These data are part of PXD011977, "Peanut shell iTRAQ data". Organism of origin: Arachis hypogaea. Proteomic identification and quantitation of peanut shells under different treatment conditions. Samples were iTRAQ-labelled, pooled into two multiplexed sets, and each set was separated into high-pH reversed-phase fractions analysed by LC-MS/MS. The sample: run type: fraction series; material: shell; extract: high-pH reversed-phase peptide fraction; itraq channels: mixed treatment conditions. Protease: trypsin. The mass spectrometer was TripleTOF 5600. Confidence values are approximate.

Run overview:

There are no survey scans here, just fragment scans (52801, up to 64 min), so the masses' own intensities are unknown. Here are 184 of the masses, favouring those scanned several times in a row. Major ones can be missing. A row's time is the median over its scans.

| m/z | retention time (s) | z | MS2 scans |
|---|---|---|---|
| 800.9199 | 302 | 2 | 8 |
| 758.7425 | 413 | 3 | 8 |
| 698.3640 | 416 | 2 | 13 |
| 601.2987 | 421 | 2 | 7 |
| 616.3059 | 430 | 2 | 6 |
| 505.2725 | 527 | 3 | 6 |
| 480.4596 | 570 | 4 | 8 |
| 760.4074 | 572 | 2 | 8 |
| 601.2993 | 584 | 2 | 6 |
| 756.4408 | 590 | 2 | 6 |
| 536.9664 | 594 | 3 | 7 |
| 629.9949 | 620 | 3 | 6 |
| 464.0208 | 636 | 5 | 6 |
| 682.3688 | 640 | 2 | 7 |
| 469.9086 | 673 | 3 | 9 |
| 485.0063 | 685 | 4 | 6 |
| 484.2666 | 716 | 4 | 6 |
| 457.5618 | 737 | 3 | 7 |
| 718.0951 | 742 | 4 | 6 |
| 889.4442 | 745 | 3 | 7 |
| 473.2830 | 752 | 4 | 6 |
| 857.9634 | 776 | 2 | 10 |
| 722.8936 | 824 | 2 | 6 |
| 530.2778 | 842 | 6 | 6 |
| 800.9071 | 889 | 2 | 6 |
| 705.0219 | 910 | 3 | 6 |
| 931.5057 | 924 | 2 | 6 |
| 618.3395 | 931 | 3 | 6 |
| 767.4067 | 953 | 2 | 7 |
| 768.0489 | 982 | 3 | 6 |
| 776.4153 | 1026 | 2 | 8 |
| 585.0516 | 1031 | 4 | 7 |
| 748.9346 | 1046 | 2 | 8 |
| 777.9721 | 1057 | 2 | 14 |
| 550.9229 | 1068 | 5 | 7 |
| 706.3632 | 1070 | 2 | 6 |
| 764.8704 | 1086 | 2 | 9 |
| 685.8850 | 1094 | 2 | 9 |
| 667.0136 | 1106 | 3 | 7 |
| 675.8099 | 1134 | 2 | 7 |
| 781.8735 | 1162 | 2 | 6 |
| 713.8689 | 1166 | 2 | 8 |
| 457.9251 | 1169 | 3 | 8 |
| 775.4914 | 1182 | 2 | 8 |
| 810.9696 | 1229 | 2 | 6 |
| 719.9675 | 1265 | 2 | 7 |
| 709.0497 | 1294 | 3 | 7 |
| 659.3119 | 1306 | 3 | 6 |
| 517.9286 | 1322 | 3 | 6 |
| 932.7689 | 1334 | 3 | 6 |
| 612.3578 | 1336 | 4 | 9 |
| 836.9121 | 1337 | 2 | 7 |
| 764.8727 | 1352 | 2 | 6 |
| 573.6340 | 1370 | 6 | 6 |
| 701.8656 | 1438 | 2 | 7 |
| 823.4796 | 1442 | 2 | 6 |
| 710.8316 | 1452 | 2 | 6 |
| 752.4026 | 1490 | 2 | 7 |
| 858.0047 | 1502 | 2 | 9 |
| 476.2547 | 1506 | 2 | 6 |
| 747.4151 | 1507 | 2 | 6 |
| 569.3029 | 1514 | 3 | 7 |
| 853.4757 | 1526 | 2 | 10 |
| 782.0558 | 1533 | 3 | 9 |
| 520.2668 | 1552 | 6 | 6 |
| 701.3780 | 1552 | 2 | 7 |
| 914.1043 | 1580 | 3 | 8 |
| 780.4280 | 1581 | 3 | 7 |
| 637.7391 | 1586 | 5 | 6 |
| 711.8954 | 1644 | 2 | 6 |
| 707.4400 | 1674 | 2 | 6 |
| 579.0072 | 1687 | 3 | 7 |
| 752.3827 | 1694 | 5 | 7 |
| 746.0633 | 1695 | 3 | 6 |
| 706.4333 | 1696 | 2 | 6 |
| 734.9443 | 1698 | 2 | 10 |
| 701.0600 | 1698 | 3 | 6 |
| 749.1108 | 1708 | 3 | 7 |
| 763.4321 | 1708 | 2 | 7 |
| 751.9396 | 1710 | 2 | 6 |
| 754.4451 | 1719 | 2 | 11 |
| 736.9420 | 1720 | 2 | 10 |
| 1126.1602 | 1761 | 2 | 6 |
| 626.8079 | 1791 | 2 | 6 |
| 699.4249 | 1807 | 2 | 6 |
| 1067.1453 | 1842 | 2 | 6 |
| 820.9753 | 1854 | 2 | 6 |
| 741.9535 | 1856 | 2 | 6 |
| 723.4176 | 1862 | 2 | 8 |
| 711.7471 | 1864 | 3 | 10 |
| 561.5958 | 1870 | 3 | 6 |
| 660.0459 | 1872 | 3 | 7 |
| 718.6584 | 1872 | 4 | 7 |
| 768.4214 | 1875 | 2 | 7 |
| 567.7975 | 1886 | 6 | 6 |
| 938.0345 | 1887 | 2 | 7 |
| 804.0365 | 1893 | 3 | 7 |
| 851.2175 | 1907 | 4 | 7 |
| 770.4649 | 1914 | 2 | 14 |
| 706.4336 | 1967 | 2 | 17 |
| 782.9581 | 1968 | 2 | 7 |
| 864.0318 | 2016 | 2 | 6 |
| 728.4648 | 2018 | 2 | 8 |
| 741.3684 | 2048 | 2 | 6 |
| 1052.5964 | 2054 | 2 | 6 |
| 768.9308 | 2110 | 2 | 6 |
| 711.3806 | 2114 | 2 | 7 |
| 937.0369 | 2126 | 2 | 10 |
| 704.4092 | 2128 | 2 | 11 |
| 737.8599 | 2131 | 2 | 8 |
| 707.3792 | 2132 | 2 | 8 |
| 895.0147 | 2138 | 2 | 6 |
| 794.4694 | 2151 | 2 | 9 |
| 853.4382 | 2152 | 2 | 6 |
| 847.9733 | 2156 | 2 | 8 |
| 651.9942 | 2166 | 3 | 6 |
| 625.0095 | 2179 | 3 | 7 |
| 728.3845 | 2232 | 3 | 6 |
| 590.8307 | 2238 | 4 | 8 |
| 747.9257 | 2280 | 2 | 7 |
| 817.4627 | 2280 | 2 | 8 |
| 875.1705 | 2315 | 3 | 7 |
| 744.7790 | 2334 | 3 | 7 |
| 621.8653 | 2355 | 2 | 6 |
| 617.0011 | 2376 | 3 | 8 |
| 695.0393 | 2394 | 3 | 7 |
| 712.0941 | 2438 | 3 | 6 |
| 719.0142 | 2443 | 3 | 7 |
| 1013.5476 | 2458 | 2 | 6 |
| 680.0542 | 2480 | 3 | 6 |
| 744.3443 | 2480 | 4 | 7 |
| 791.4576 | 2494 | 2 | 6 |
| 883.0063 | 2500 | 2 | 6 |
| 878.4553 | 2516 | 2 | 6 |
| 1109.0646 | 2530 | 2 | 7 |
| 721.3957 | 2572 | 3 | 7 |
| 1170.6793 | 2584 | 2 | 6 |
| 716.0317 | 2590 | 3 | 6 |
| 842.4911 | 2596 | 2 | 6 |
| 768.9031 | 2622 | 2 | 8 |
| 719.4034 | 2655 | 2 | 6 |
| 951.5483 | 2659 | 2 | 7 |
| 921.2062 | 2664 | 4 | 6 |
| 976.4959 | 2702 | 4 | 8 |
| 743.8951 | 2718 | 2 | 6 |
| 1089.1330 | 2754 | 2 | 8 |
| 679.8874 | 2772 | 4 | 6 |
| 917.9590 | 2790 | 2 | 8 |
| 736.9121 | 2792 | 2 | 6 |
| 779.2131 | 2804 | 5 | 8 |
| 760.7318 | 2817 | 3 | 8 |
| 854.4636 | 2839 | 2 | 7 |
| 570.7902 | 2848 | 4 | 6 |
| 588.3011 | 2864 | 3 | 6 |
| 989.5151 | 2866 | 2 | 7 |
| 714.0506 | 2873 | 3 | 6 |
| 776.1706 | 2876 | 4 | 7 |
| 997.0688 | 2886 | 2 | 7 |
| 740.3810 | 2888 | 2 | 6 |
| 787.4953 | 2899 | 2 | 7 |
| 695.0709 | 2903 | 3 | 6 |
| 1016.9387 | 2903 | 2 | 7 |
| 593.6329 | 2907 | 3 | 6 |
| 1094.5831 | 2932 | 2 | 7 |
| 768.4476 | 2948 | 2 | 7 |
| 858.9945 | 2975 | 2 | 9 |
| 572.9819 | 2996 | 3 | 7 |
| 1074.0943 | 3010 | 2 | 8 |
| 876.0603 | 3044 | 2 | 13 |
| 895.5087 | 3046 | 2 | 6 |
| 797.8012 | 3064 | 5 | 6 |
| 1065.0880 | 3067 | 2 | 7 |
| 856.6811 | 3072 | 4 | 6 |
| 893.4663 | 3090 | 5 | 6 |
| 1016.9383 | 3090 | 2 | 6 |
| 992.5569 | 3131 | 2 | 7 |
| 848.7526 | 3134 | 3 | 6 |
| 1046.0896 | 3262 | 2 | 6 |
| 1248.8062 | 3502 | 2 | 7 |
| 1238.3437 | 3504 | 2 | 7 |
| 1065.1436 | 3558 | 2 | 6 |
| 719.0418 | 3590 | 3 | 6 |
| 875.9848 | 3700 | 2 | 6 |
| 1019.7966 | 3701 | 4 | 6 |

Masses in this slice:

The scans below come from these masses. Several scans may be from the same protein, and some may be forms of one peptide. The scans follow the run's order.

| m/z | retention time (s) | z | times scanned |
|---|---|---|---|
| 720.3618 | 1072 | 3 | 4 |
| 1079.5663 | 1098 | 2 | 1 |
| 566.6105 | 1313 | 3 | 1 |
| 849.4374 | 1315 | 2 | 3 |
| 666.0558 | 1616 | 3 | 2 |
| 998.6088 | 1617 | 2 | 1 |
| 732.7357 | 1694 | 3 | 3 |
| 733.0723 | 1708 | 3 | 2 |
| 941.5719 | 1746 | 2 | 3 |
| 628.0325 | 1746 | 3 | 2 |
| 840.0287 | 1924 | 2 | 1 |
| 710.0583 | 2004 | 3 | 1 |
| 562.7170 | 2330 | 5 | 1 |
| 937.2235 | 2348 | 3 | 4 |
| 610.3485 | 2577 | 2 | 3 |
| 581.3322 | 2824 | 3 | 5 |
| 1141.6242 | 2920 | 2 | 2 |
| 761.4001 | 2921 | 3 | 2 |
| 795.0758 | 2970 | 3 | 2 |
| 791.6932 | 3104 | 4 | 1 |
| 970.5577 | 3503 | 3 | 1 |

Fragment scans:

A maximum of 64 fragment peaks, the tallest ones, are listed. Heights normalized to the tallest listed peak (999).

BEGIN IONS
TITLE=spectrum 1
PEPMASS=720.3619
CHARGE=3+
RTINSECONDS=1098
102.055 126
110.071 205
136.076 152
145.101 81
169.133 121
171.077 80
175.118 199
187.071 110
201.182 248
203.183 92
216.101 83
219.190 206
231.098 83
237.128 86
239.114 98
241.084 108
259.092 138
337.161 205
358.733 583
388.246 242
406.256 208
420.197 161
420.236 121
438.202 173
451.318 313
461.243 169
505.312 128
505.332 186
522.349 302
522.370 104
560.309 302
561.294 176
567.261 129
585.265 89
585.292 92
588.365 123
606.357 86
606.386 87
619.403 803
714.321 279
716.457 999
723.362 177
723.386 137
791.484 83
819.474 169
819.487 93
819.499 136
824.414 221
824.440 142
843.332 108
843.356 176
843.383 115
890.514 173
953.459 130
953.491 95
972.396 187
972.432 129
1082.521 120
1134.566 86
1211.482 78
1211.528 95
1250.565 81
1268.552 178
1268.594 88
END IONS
Sequences that fit:
- [iTRAQ8plex]-TVTNVAGEEETYVNTAR selected as M+1 | 99%
Fragment ions: 102.055 is imm. E, 136.076 is imm. Y, 175.118 is y1, 406.256 is b1, 461.243 is y4, 505.332 is b2, 560.309 is y5, 588.365 is b3-H2O, 606.386 is b3, 723.386 is y6, 791.484 is a5, 819.487 is b5, 824.414 is y7, 890.514 is b6, 953.459 is y8, 1082.521 is y9, 1211.528 is y10, 1250.565 is y11-H2O, 1268.594 is y11

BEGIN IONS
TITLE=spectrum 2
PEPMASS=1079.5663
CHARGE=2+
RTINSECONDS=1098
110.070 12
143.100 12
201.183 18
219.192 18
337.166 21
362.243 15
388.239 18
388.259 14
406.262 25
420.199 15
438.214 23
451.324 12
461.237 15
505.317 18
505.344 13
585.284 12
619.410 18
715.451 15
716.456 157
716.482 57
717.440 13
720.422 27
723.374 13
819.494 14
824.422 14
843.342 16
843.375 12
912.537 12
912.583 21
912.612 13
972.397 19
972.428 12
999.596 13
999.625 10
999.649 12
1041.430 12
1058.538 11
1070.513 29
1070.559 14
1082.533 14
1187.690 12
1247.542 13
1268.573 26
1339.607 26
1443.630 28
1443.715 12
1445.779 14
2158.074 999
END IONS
Sequences that fit:
- [iTRAQ8plex]-TVTNVAGEEETYVNTAR | 90%
Fragment ions: 406.262 is b1, 720.422 is b4, 723.374 is y6, 819.494 is b5, 824.422 is y7, 1070.559 is precursor-H2O++, 1082.533 is y9, 1268.573 is y11, 1339.607 is y12

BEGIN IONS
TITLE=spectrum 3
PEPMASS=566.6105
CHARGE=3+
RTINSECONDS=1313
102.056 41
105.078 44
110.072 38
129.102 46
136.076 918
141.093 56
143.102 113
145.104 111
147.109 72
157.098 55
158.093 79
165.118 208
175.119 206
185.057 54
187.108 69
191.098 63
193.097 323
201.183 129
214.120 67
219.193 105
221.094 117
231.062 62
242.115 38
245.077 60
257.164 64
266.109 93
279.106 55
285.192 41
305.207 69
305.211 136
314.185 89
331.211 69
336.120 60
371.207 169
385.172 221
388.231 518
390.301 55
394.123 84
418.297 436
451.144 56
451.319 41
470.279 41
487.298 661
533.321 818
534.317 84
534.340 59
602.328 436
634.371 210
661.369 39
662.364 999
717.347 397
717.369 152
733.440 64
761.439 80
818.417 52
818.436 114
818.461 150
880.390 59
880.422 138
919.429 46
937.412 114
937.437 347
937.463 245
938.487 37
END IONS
Sequences that fit:
- [iTRAQ8plex]-LDEVGYDDVGGVR | 99%
Fragment ions: 102.056 is imm. E, 129.102 is int(VG-CO), 136.076 is imm. Y, 157.098 is int(VG), 158.093 is y1-NH3, 175.119 is y1, 193.097 is int(GY-CO), 214.120 is int(VGG), 221.094 is int(GY), 231.062 is int(DD), 245.077 is int(DE), 257.164 is y2-NH3, 305.211 is whole tag, 314.185 is y3-NH3, 331.211 is y3, 336.120 is int(GYD), 371.207 is y4-NH3, 388.231 is y4, 390.301 is a1, 394.123 is int(YDD), 418.297 is b1, 451.144 is int(GYDD), 470.279 is y5-NH3, 487.298 is y5, 533.321 is b2, 602.328 is y6, 634.371 is a3, 662.364 is b3, 717.347 is y7, 733.440 is a4, 761.439 is b4, 818.461 is b5, 880.422 is y8, 919.429 is y9-H2O, 937.437 is y9

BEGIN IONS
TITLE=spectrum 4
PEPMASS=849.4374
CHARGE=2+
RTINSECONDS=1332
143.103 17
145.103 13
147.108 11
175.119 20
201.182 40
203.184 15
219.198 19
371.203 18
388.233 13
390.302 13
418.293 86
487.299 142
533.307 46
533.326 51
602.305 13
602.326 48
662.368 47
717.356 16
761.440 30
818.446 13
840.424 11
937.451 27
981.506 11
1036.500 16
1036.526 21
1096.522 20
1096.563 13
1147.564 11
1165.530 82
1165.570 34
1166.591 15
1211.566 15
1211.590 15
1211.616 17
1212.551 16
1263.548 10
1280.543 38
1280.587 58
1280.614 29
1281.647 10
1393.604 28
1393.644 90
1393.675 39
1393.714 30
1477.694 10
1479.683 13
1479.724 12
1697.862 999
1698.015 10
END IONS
Same neutral mass as scan 3, at another charge and at about the same time. Recurring here: that scan's b4, b5, y1, y4, y5, y6, y7 and y9.
Sequences that fit:
- [iTRAQ8plex]-LDEVGYDDVGGVR | 99%
Fragment ions: 175.119 is y1, 371.203 is y4-NH3, 388.233 is y4, 390.302 is a1, 418.293 is b1, 487.299 is y5, 533.326 is b2, 602.326 is y6, 662.368 is b3, 717.356 is y7, 761.440 is b4, 818.446 is b5, 840.424 is precursor-H2O++, 937.451 is y9, 981.506 is b6, 1036.500 is y10, 1096.563 is b7, 1165.530 is y11, 1211.566 is b8, 1263.548 is y12-NH3, 1280.587 is y12, 1697.862 is precursor

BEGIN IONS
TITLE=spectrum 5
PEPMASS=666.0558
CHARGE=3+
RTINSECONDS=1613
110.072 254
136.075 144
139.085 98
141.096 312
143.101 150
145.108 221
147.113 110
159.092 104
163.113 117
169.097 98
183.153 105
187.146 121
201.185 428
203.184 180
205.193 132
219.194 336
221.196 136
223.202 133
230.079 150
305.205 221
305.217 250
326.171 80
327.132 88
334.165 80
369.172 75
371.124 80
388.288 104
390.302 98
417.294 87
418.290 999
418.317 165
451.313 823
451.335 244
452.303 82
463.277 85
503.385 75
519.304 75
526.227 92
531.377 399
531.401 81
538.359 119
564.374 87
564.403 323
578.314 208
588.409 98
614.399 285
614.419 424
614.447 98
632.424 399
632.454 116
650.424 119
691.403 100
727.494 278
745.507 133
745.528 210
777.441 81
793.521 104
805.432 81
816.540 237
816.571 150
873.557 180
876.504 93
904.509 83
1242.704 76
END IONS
Sequences that fit:
- [iTRAQ8plex]-IITLAGTNDGATLK[iTRAQ8plex] | 99%
Fragment ions: 390.302 is a1, 418.290 is b1, 451.313 is y1, 503.385 is a2, 531.377 is b2, 564.403 is y2, 614.419 is b3-H2O, 632.424 is b3, 727.494 is b4-H2O, 745.507 is b4, 793.521 is y5, 816.540 is b5, 873.557 is b6, 1242.704 is b10-H2O

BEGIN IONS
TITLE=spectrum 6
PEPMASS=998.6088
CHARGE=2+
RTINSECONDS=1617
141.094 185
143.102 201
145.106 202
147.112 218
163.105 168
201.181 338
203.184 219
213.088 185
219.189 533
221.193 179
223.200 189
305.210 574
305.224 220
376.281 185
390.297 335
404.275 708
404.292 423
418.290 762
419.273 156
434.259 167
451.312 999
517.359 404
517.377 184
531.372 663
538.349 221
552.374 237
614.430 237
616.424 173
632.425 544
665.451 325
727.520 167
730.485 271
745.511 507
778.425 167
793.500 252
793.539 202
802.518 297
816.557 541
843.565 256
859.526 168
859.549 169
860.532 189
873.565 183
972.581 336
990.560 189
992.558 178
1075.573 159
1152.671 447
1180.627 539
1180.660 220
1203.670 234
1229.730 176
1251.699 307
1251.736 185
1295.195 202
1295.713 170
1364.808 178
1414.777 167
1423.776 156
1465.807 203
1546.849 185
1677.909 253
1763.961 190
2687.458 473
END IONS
The same neutral mass as scan 5, at another charge and at about the same time. The peaks in common include scan 5's b1, b2, b3, b4, b5, b6 and y1.
Sequences that fit:
- [iTRAQ8plex]-IITLAGTNDGATLK[iTRAQ8plex] | 99%
Fragment ions: 305.210 is whole tag, 390.297 is a1, 418.290 is b1, 451.312 is y1, 531.372 is b2, 632.425 is b3, 665.451 is y3, 745.511 is b4, 793.500 is y5, 816.557 is b5, 873.565 is b6, 1180.660 is y9, 1203.670 is b9, 1251.699 is y10, 1414.777 is b12-H2O, 1465.807 is y12

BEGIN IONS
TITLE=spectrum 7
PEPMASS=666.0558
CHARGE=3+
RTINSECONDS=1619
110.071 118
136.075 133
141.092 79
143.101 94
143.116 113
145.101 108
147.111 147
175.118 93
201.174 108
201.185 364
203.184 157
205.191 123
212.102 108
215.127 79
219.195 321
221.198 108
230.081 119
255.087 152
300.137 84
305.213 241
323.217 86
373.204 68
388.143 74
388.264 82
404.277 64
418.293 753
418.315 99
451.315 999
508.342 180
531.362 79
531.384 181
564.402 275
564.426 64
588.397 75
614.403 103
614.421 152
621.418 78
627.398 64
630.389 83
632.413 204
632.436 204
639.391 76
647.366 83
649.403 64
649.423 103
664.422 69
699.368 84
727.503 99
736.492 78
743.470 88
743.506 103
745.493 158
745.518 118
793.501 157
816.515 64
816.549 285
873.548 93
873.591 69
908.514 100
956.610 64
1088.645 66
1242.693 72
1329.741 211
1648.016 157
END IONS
The same precursor as scan 5 and at about the same time. Recurring here: that scan's b1, b2, b3, b4, b5, y1 and y2.
Sequences that fit:
- [iTRAQ8plex]-IITLAGTNDGATLK[iTRAQ8plex] | 99%
Fragment ions: 305.213 is whole tag, 388.143 is int(GTND), 418.293 is b1, 451.315 is y1, 531.384 is b2, 564.402 is y2, 614.421 is b3-H2O, 632.436 is b3, 727.503 is b4-H2O, 736.492 is y4, 745.518 is b4, 793.501 is y5, 816.549 is b5, 956.610 is b7-H2O, 1088.645 is b8, 1242.693 is b10-H2O

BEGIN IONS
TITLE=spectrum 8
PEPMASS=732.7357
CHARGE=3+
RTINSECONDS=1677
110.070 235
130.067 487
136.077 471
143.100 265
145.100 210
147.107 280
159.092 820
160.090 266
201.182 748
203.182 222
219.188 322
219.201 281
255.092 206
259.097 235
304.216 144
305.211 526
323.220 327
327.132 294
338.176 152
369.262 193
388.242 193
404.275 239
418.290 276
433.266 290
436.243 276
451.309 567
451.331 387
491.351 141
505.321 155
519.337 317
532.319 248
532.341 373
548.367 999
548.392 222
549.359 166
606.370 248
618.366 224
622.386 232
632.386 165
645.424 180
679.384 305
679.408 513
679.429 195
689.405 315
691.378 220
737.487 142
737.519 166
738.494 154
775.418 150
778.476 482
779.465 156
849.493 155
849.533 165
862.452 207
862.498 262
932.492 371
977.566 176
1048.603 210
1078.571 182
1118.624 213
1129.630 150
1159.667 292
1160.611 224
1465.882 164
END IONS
Sequences that fit:
- [iTRAQ8plex]-AGVFVAQAAGNGGPFPK[iTRAQ8plex] | 90%
Fragment ions: 305.211 is whole tag, 388.242 is y4-NH3++, 433.266 is b2, 451.309 is y1, 532.341 is b3, 548.367 is y2, 679.408 is b4, 778.476 is b5, 849.493 is b6, 977.566 is b7, 1048.603 is b8

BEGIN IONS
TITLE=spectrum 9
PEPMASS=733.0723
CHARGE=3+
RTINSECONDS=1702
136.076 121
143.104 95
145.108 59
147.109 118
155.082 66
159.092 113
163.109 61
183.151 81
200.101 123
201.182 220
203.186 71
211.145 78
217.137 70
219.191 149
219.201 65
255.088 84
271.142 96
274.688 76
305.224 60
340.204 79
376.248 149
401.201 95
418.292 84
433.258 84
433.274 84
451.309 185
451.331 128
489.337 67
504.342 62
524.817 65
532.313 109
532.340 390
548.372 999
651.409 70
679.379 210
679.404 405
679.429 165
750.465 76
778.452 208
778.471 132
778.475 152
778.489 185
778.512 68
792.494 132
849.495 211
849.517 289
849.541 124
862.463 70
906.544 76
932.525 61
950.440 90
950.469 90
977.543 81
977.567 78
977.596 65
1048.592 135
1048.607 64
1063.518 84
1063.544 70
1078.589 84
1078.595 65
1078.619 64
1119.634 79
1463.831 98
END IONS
Compared with scan 8, the neutral mass is about 1.01 Da heavier. Recurring here: that scan's b2, b3, b4, b5, b7, b8 and y2.
Sequences that fit:
- [iTRAQ8plex]-AGVFVAQAAGN[Deamidated]GGPFPK[iTRAQ8plex] | 85%
Fragment ions: 200.101 is int(AAG), 271.142 is int(AQA), 274.688 is y2++, 376.248 is b1, 433.274 is b2, 504.342 is a3, 532.340 is b3, 548.372 is y2, 651.409 is a4, 679.404 is b4, 778.475 is b5, 792.494 is y4, 849.517 is b6, 906.544 is y6, 977.567 is b7, 1048.607 is b8, 1078.589 is y8, 1119.634 is b9

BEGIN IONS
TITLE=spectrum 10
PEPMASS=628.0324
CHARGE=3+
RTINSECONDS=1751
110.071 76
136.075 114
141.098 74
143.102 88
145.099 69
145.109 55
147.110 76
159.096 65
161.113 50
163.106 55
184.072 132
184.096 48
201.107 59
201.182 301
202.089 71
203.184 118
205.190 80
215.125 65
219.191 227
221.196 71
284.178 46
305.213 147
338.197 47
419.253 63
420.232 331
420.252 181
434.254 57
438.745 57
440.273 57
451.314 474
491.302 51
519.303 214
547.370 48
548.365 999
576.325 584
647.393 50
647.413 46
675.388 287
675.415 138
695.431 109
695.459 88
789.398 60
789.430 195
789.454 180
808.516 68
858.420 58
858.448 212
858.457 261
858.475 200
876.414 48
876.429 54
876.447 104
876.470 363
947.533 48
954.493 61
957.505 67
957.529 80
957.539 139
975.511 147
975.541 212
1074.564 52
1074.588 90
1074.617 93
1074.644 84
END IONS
Sequences that fit:
- [iTRAQ8plex]-DVGVNSVVLFPK[iTRAQ8plex] | 99%
Fragment ions: 420.232 is b1, 451.314 is y1, 491.302 is a2, 519.303 is b2, 548.365 is y2, 576.325 is b3, 647.393 is a4, 675.388 is b4, 695.431 is y3, 789.430 is b5, 808.516 is y4, 858.457 is b6-H2O, 876.470 is b6, 947.533 is a7, 957.529 is b7-H2O, 975.541 is b7, 1074.617 is b8

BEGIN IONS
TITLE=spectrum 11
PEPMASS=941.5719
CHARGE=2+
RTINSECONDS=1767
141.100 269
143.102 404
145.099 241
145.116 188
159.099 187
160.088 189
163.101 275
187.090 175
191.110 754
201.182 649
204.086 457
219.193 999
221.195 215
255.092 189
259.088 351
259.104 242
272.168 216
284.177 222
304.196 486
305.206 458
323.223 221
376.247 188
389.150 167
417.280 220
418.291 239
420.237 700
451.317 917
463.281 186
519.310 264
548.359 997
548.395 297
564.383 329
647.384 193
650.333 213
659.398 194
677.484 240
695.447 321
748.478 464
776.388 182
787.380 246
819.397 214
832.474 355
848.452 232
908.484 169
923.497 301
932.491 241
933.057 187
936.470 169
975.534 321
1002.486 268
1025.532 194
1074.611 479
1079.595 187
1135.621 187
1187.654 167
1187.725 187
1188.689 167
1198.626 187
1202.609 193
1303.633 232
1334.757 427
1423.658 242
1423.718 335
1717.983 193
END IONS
Same neutral mass as scan 10, at another charge and at about the same time. Shared peaks include that scan's b1, b2, b7, b8, y1 and y3.
Sequences that fit:
- [iTRAQ8plex]-DVGVNSVVLFPK[iTRAQ8plex] | 99%
Fragment ions: 420.237 is b1, 451.317 is y1, 519.310 is b2, 695.447 is y3, 933.057 is precursor-NH3++, 975.534 is b7, 1074.611 is b8, 1334.757 is b10

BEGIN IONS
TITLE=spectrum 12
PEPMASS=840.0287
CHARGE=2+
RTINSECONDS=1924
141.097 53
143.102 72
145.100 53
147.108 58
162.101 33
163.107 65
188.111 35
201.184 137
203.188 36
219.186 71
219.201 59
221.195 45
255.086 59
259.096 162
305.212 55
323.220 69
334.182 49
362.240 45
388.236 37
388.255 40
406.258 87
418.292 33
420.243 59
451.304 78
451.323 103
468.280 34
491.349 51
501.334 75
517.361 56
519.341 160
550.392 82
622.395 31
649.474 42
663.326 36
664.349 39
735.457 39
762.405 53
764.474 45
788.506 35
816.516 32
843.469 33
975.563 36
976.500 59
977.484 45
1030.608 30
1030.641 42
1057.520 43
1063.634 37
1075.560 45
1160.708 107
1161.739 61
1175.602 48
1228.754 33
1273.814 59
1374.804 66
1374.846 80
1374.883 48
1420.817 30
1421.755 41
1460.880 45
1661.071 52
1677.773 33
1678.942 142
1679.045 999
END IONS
Sequences that fit:
- [iTRAQ8plex]-TLPSLVDVVK[iTRAQ8plex] | 99%
Fragment ions: 305.212 is whole tag, 406.258 is b1, 451.323 is y1, 491.349 is a2, 501.334 is b2-H2O, 519.341 is b2, 550.392 is y2, 764.474 is y4, 816.516 is b5, 1030.608 is b7, 1160.708 is y8, 1228.754 is b9, 1273.814 is y9

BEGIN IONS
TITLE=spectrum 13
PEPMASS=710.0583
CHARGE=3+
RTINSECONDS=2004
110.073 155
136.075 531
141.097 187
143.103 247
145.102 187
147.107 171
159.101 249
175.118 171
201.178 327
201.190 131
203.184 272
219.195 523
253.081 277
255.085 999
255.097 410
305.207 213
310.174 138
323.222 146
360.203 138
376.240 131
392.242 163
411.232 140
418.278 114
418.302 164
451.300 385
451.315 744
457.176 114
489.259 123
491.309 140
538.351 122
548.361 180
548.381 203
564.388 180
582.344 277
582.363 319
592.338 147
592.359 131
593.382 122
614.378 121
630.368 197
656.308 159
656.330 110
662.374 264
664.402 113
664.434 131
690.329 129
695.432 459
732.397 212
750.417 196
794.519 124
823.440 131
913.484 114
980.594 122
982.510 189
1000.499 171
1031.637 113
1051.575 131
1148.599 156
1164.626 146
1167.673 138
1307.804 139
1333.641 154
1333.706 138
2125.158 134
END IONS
Sequences that fit:
- [iTRAQ8plex]-SVTGTYSFGEVLMK[iTRAQ8plex] selected as M+1 | 99%
Fragment ions: 136.075 is imm. Y, 392.242 is b1, 451.315 is y1, 491.309 is b2, 582.363 is y2, 592.359 is b3, 695.432 is y3, 750.417 is b5, 794.519 is y4, 913.484 is b6, 980.594 is y6, 982.510 is b7-H2O, 1000.499 is b7, 1333.641 is b10

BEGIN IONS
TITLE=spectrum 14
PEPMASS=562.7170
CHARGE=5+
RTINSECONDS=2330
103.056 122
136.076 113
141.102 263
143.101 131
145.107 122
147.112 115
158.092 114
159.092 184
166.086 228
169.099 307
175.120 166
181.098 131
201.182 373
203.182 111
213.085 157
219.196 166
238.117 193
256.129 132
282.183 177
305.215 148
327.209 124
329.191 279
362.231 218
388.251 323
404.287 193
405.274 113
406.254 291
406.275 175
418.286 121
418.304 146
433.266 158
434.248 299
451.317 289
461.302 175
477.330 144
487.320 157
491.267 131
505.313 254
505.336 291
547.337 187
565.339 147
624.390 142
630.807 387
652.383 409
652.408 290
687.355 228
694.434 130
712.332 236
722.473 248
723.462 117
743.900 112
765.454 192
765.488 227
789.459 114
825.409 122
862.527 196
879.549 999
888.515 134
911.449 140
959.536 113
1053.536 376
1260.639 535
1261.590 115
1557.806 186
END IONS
Sequences that fit:
- [iTRAQ8plex]-TVFIIGATNRPDIIDPALLRPGR | 90%
Fragment ions: 158.092 is y1-NH3, 175.120 is y1, 282.183 is int(PAL), 305.215 is whole tag, 329.191 is y3, 406.254 is b1, 477.330 is a2, 487.320 is b2-H2O, 505.336 is b2, 624.390 is a3, 652.408 is b3, 694.434 is y6-NH3, 765.488 is b4, 862.527 is y8-NH3, 879.549 is y8

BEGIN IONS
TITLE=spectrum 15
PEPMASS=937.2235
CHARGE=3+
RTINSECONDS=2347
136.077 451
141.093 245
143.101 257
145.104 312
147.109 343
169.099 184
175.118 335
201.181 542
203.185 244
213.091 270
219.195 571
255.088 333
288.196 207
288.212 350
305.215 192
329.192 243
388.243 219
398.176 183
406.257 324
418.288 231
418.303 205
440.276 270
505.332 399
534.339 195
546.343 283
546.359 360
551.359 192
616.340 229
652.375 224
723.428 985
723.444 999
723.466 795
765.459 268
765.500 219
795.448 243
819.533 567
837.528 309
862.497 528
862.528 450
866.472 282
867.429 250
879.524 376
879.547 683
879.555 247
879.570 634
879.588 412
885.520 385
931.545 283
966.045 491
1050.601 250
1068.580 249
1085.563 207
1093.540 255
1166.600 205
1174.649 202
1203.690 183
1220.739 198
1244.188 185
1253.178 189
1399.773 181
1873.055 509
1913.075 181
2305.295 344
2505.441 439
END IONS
Same neutral mass as scan 14, in a different charge state and at about the same time. Recurring here: scan 14's b1, b2, y1, y3 and y8.
Sequences that fit:
- [iTRAQ8plex]-TVFIIGATNRPDIIDPALLRPGR | 90%
Fragment ions: 175.118 is y1, 329.192 is y3, 406.257 is b1, 440.276 is y8++, 505.332 is b2, 765.459 is y7-NH3, 795.448 is b12++, 862.528 is y8-NH3, 879.555 is y8, 931.545 is precursor-NH3+++, 966.045 is b15++, 1203.690 is b9-H2O, 1220.739 is y11, 1913.075 is b15-H2O, 2305.295 is y21

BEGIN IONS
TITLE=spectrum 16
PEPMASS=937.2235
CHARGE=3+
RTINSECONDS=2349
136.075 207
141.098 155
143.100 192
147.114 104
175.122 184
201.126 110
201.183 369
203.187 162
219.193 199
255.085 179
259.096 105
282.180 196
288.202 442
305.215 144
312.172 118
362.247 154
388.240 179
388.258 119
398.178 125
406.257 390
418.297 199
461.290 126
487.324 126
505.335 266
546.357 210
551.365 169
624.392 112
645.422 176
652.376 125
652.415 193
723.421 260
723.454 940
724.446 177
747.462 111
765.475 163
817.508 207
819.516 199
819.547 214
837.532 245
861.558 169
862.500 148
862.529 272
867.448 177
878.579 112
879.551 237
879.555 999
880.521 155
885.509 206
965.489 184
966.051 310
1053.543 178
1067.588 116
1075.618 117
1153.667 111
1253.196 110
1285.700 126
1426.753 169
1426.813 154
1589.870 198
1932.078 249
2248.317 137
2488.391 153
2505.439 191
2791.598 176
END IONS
Same precursor as scan 15 and at about the same time. Shared peaks include scan 15's b1, b2, b15++, y1 and y8.
Sequences that fit:
- [iTRAQ8plex]-TVFIIGATNRPDIIDPALLRPGR | 90%
Fragment ions: 175.122 is y1, 282.180 is int(PAL), 305.215 is whole tag, 312.172 is y3-NH3, 406.257 is b1, 487.324 is b2-H2O, 505.335 is b2, 551.365 is int(PALLR), 624.392 is a3, 747.462 is b4-H2O, 765.475 is b4, 862.529 is y8-NH3, 878.579 is b5, 879.551 is y8, 966.051 is b15++, 1589.870 is b12, 1932.078 is y18

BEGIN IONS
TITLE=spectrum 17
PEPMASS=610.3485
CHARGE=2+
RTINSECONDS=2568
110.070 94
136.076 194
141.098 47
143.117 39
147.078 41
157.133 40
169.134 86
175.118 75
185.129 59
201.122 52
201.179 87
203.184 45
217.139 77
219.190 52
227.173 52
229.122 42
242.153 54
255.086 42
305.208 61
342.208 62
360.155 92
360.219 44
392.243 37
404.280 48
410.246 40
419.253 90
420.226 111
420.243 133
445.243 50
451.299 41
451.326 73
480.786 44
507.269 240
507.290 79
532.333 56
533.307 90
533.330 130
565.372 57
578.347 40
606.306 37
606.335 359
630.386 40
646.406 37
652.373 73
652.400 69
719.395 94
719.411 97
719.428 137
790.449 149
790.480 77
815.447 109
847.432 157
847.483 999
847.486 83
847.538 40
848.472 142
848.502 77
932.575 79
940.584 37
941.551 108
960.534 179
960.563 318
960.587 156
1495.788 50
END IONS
Sequences that fit:
- [iTRAQ8plex]-SDVLAGIIAG | 99%
Fragment ions: 147.078 is y2, 392.243 is b1, 507.269 is b2, 578.347 is a3, 606.335 is b3, 719.428 is b4, 790.449 is b5, 847.483 is b6, 960.563 is b7

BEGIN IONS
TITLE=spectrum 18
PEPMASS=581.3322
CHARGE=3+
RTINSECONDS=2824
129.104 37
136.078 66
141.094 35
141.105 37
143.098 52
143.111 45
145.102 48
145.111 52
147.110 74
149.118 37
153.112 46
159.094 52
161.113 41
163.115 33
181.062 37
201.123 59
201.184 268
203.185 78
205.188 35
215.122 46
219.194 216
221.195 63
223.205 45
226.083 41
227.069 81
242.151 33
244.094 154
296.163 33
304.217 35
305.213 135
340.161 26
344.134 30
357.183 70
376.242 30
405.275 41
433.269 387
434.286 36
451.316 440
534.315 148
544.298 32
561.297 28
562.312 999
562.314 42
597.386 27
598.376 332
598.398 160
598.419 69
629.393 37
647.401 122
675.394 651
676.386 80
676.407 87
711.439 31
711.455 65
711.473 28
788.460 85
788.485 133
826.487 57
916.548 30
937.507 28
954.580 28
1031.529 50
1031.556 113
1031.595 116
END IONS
Sequences that fit:
- [iTRAQ8plex]-QELIQDLFK[iTRAQ8plex] | 99%
Fragment ions: 305.213 is whole tag, 405.275 is a1, 433.269 is b1, 434.286 is y1-NH3, 451.316 is y1, 534.315 is y6++, 544.298 is b2-H2O, 562.314 is b2, 598.376 is y2, 647.401 is a3, 675.394 is b3, 711.473 is y3, 788.485 is b4, 826.487 is y4, 916.548 is b5, 937.507 is y5-NH3, 1031.556 is b6

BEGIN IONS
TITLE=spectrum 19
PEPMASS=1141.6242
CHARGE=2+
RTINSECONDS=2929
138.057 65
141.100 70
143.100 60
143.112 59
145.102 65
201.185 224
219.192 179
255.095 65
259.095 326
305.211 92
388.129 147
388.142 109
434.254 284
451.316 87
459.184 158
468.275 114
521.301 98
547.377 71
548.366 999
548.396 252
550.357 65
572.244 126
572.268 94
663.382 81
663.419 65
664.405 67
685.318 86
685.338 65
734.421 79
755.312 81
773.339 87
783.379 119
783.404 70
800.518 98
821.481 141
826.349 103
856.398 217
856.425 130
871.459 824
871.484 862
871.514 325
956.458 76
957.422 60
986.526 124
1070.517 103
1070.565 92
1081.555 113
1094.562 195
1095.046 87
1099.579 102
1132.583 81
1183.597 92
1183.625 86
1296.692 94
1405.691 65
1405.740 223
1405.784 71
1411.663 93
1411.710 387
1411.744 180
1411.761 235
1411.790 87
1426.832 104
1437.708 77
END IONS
Sequences that fit:
- [iTRAQ8plex]-ESYGDTLIIDPWGTVVGR | 90%
Fragment ions: 305.211 is whole tag, 434.254 is b1, 663.382 is y12++, 856.398 is b5, 871.484 is y8, 1070.517 is b7, 1099.579 is y10, 1132.583 is precursor-H2O++, 1183.625 is b8, 1296.692 is b9, 1411.710 is b10, 1426.832 is y13

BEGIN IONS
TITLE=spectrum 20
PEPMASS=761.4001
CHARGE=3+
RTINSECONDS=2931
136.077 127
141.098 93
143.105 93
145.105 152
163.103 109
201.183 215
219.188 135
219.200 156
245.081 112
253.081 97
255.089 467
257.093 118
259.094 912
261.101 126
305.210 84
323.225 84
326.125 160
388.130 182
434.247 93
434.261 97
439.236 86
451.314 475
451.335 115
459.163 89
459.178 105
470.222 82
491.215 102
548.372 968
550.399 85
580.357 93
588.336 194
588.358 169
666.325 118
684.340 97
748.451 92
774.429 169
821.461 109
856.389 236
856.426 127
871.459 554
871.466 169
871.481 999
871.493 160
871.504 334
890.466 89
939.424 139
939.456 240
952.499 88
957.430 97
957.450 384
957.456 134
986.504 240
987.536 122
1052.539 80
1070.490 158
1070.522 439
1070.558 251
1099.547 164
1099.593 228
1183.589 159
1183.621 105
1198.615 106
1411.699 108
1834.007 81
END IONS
The same neutral mass as scan 19, at another charge and at about the same time. Recurring here: that scan's b1, b5, b7, b8, b10, y8 and y10.
Sequences that fit:
- [iTRAQ8plex]-ESYGDTLIIDPWGTVVGR | 99%
Fragment ions: 136.077 is imm. Y, 434.261 is b1, 588.336 is y6, 684.340 is b3, 774.429 is y7, 856.389 is b5, 871.481 is y8, 939.424 is b6-H2O, 957.450 is b6, 986.504 is y9, 1052.539 is b7-H2O, 1070.522 is b7, 1099.593 is y10, 1183.621 is b8, 1411.699 is b10

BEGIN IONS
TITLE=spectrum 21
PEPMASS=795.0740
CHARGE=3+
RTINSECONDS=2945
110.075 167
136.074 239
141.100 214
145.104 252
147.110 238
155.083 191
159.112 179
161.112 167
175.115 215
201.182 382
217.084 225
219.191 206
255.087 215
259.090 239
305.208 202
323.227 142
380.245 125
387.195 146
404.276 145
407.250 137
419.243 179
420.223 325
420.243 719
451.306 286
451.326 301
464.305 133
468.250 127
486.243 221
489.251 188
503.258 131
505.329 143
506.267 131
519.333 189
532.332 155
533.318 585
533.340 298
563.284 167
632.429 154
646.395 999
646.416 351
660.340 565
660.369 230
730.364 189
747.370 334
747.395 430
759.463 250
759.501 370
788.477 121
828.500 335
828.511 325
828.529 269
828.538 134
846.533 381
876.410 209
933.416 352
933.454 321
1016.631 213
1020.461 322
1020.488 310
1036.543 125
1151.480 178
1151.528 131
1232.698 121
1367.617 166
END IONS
Sequences that fit:
- [iTRAQ8plex]-DILISVASEMSGESPGPYAR | 99%
Fragment ions: 136.074 is imm. Y, 420.243 is b1, 489.251 is y4-NH3, 505.329 is a2, 506.267 is y4, 533.318 is b2, 563.284 is y5, 646.416 is b3, 660.340 is y6, 730.364 is y7-NH3, 747.370 is y7, 759.501 is b4, 828.511 is b5-H2O, 846.533 is b5, 876.410 is y8, 933.454 is y9, 1016.631 is b7, 1020.461 is y10, 1151.528 is y11, 1232.698 is b9

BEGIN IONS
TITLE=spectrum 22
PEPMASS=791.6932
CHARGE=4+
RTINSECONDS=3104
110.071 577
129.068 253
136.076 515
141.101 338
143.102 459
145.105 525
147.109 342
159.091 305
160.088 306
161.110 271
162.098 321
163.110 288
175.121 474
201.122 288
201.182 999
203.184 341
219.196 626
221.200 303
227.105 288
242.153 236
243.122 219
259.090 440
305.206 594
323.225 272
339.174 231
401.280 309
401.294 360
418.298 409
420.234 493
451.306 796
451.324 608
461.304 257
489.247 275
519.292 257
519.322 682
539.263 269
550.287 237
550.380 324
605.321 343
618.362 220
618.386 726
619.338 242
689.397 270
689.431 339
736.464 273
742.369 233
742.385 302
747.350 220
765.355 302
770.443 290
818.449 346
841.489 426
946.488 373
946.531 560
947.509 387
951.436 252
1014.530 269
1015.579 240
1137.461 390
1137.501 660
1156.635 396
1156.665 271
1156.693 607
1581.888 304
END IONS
Sequences that fit:
- [iTRAQ8plex]-EDESEGADILLVK[iTRAQ8plex]PGLPYLDIIR | 90%
Fragment ions: 136.076 is imm. Y, 175.121 is y1, 401.294 is y3, 747.350 is b4-H2O, 765.355 is b4, 951.436 is b6, 1137.501 is b8, 1156.665 is y10

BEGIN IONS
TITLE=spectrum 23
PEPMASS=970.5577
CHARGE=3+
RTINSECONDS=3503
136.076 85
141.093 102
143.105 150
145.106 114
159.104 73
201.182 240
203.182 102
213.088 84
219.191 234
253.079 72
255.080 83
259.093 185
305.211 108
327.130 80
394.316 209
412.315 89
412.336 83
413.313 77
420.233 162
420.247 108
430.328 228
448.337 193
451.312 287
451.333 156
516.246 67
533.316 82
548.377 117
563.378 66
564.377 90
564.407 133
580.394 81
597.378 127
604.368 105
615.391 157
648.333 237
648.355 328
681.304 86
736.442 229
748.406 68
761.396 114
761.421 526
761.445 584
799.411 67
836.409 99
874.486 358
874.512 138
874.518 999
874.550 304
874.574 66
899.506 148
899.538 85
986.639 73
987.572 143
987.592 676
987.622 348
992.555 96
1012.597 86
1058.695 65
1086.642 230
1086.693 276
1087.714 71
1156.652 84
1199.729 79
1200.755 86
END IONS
Sequences that fit:
- [iTRAQ8plex]-DLDLLIVILPDNN[Deamidated]GSLYGDLK[iTRAQ8plex] | 55%
- [iTRAQ8plex]-DLDLLIVILPDNNGSLYGDLK[iTRAQ8plex] selected as M+1 | 20%
- [iTRAQ8plex]-DLDLLIVILPDN[Deamidated]NGSLYGDLK[iTRAQ8plex] | 10%
A deamidated peptide is hard to tell from a heavier isotope of the unmodified one.
Fragment ions under the best match: 136.076 is imm. Y, 305.211 is whole tag, 327.130 is int(PDN), 420.233 is b1, 451.312 is y1, 533.316 is b2, 564.407 is y2, 648.355 is b3, 736.442 is y4, 761.445 is b4, 799.411 is y12++, 874.518 is b5, 899.506 is y5, 987.592 is b6, 1012.597 is y6, 1156.652 is y8

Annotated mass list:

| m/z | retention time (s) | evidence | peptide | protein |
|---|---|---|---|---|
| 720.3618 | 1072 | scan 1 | [iTRAQ8plex]-TVTNVAGEEETYVNTAR selected as M+1 | Subtilisin-like protease (A0A445DHJ8) |
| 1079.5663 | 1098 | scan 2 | [iTRAQ8plex]-TVTNVAGEEETYVNTAR | Subtilisin-like protease (A0A445DHJ8) |
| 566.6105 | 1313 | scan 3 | [iTRAQ8plex]-LDEVGYDDVGGVR | Cell division cycle protein 48 (A0A445CRD7) |
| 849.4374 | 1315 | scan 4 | [iTRAQ8plex]-LDEVGYDDVGGVR | Cell division cycle protein 48 (A0A445CRD7) |
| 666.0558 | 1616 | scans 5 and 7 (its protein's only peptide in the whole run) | [iTRAQ8plex]-IITLAGTNDGATLK[iTRAQ8plex] | Uncharacterized protein (A0A444WXB8) (rests on one peptide) |
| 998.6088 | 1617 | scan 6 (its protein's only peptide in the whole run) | [iTRAQ8plex]-IITLAGTNDGATLK[iTRAQ8plex] | Uncharacterized protein (A0A444WXB8) (rests on one peptide) |
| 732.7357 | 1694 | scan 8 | [iTRAQ8plex]-AGVFVAQAAGNGGPFPK[iTRAQ8plex] | Subtilisin-like protease (A0A445DHJ8) |
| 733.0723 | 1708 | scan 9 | [iTRAQ8plex]-AGVFVAQAAGN[Deamidated]GGPFPK[iTRAQ8plex] | Subtilisin-like protease (A0A445DHJ8) |
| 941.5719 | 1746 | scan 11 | [iTRAQ8plex]-DVGVNSVVLFPK[iTRAQ8plex] | Delta-aminolevulinic acid dehydratase (A0A445CA05) |
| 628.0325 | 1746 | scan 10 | [iTRAQ8plex]-DVGVNSVVLFPK[iTRAQ8plex] | Delta-aminolevulinic acid dehydratase (A0A445CA05) |
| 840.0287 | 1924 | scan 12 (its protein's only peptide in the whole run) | [iTRAQ8plex]-TLPSLVDVVK[iTRAQ8plex] | V-type proton ATPase subunit H (A0A444Z9X8) (rests on one peptide) |
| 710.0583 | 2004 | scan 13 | [iTRAQ8plex]-SVTGTYSFGEVLMK[iTRAQ8plex] selected as M+1 | Subtilisin-like protease (A0A445DHJ8) |
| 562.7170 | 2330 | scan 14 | [iTRAQ8plex]-TVFIIGATNRPDIIDPALLRPGR | Cell division cycle protein 48 (A0A445CRD7) |
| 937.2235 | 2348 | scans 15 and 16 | [iTRAQ8plex]-TVFIIGATNRPDIIDPALLRPGR | Cell division cycle protein 48 (A0A445CRD7) |
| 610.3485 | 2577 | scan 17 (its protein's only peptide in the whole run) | [iTRAQ8plex]-SDVLAGIIAG | Protein HLB1 (A0A445BJ77) (rests on one peptide) |
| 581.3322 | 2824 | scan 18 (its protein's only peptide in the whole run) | [iTRAQ8plex]-QELIQDLFK[iTRAQ8plex] | Protein argonaute (A0A444Z1W0) (rests on one peptide) |
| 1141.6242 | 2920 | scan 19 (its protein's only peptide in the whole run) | [iTRAQ8plex]-ESYGDTLIIDPWGTVVGR | CN hydrolase domain-containing protein (A0A445BDU7) (rests on one peptide) |
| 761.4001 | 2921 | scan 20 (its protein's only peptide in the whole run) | [iTRAQ8plex]-ESYGDTLIIDPWGTVVGR | CN hydrolase domain-containing protein (A0A445BDU7) (rests on one peptide) |
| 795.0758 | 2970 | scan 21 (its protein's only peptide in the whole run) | [iTRAQ8plex]-DILISVASEMSGESPGPYAR | Protein NRT1/ PTR FAMILY 4.6 (A0A444ZV86) (rests on one peptide) |
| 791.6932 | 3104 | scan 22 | [iTRAQ8plex]-EDESEGADILLVK[iTRAQ8plex]PGLPYLDIIR | Delta-aminolevulinic acid dehydratase (A0A445CA05) |
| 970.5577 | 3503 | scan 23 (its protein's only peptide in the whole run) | [iTRAQ8plex]-DLDLLIVILPDNN[Deamidated]GSLYGDLK[iTRAQ8plex] (uncertain) | Protein argonaute (A0A444Z1W0) (rests on one peptide) |

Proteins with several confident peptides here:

- Scans 1, 2, 8, 9 and 13: 3 peptides of Subtilisin-like protease (Ahy_A04g020354, A0A445DHJ8). These scans cover residues 407-423, 811-827 and 859-872 of its 890 residues.
- Scans 3, 4, 14, 15 and 16: 2 peptides of Cell division cycle protein 48 (Ahy_A06g028577, A0A445CRD7). These scans cover residues 213-225 and 631-653 of its 817 residues.
- Scans 10, 11 and 22: 2 peptides of Delta-aminolevulinic acid dehydratase (Ahy_A07g033747, A0A445CA05). These scans cover residues 181-192 and 350-372 of its 441 residues.
- Scans 18 and 23: 2 peptides of Protein argonaute (Ahy_B05g075715, A0A444Z1W0). These scans cover residues 681-701 and 808-816 of its 1056 residues.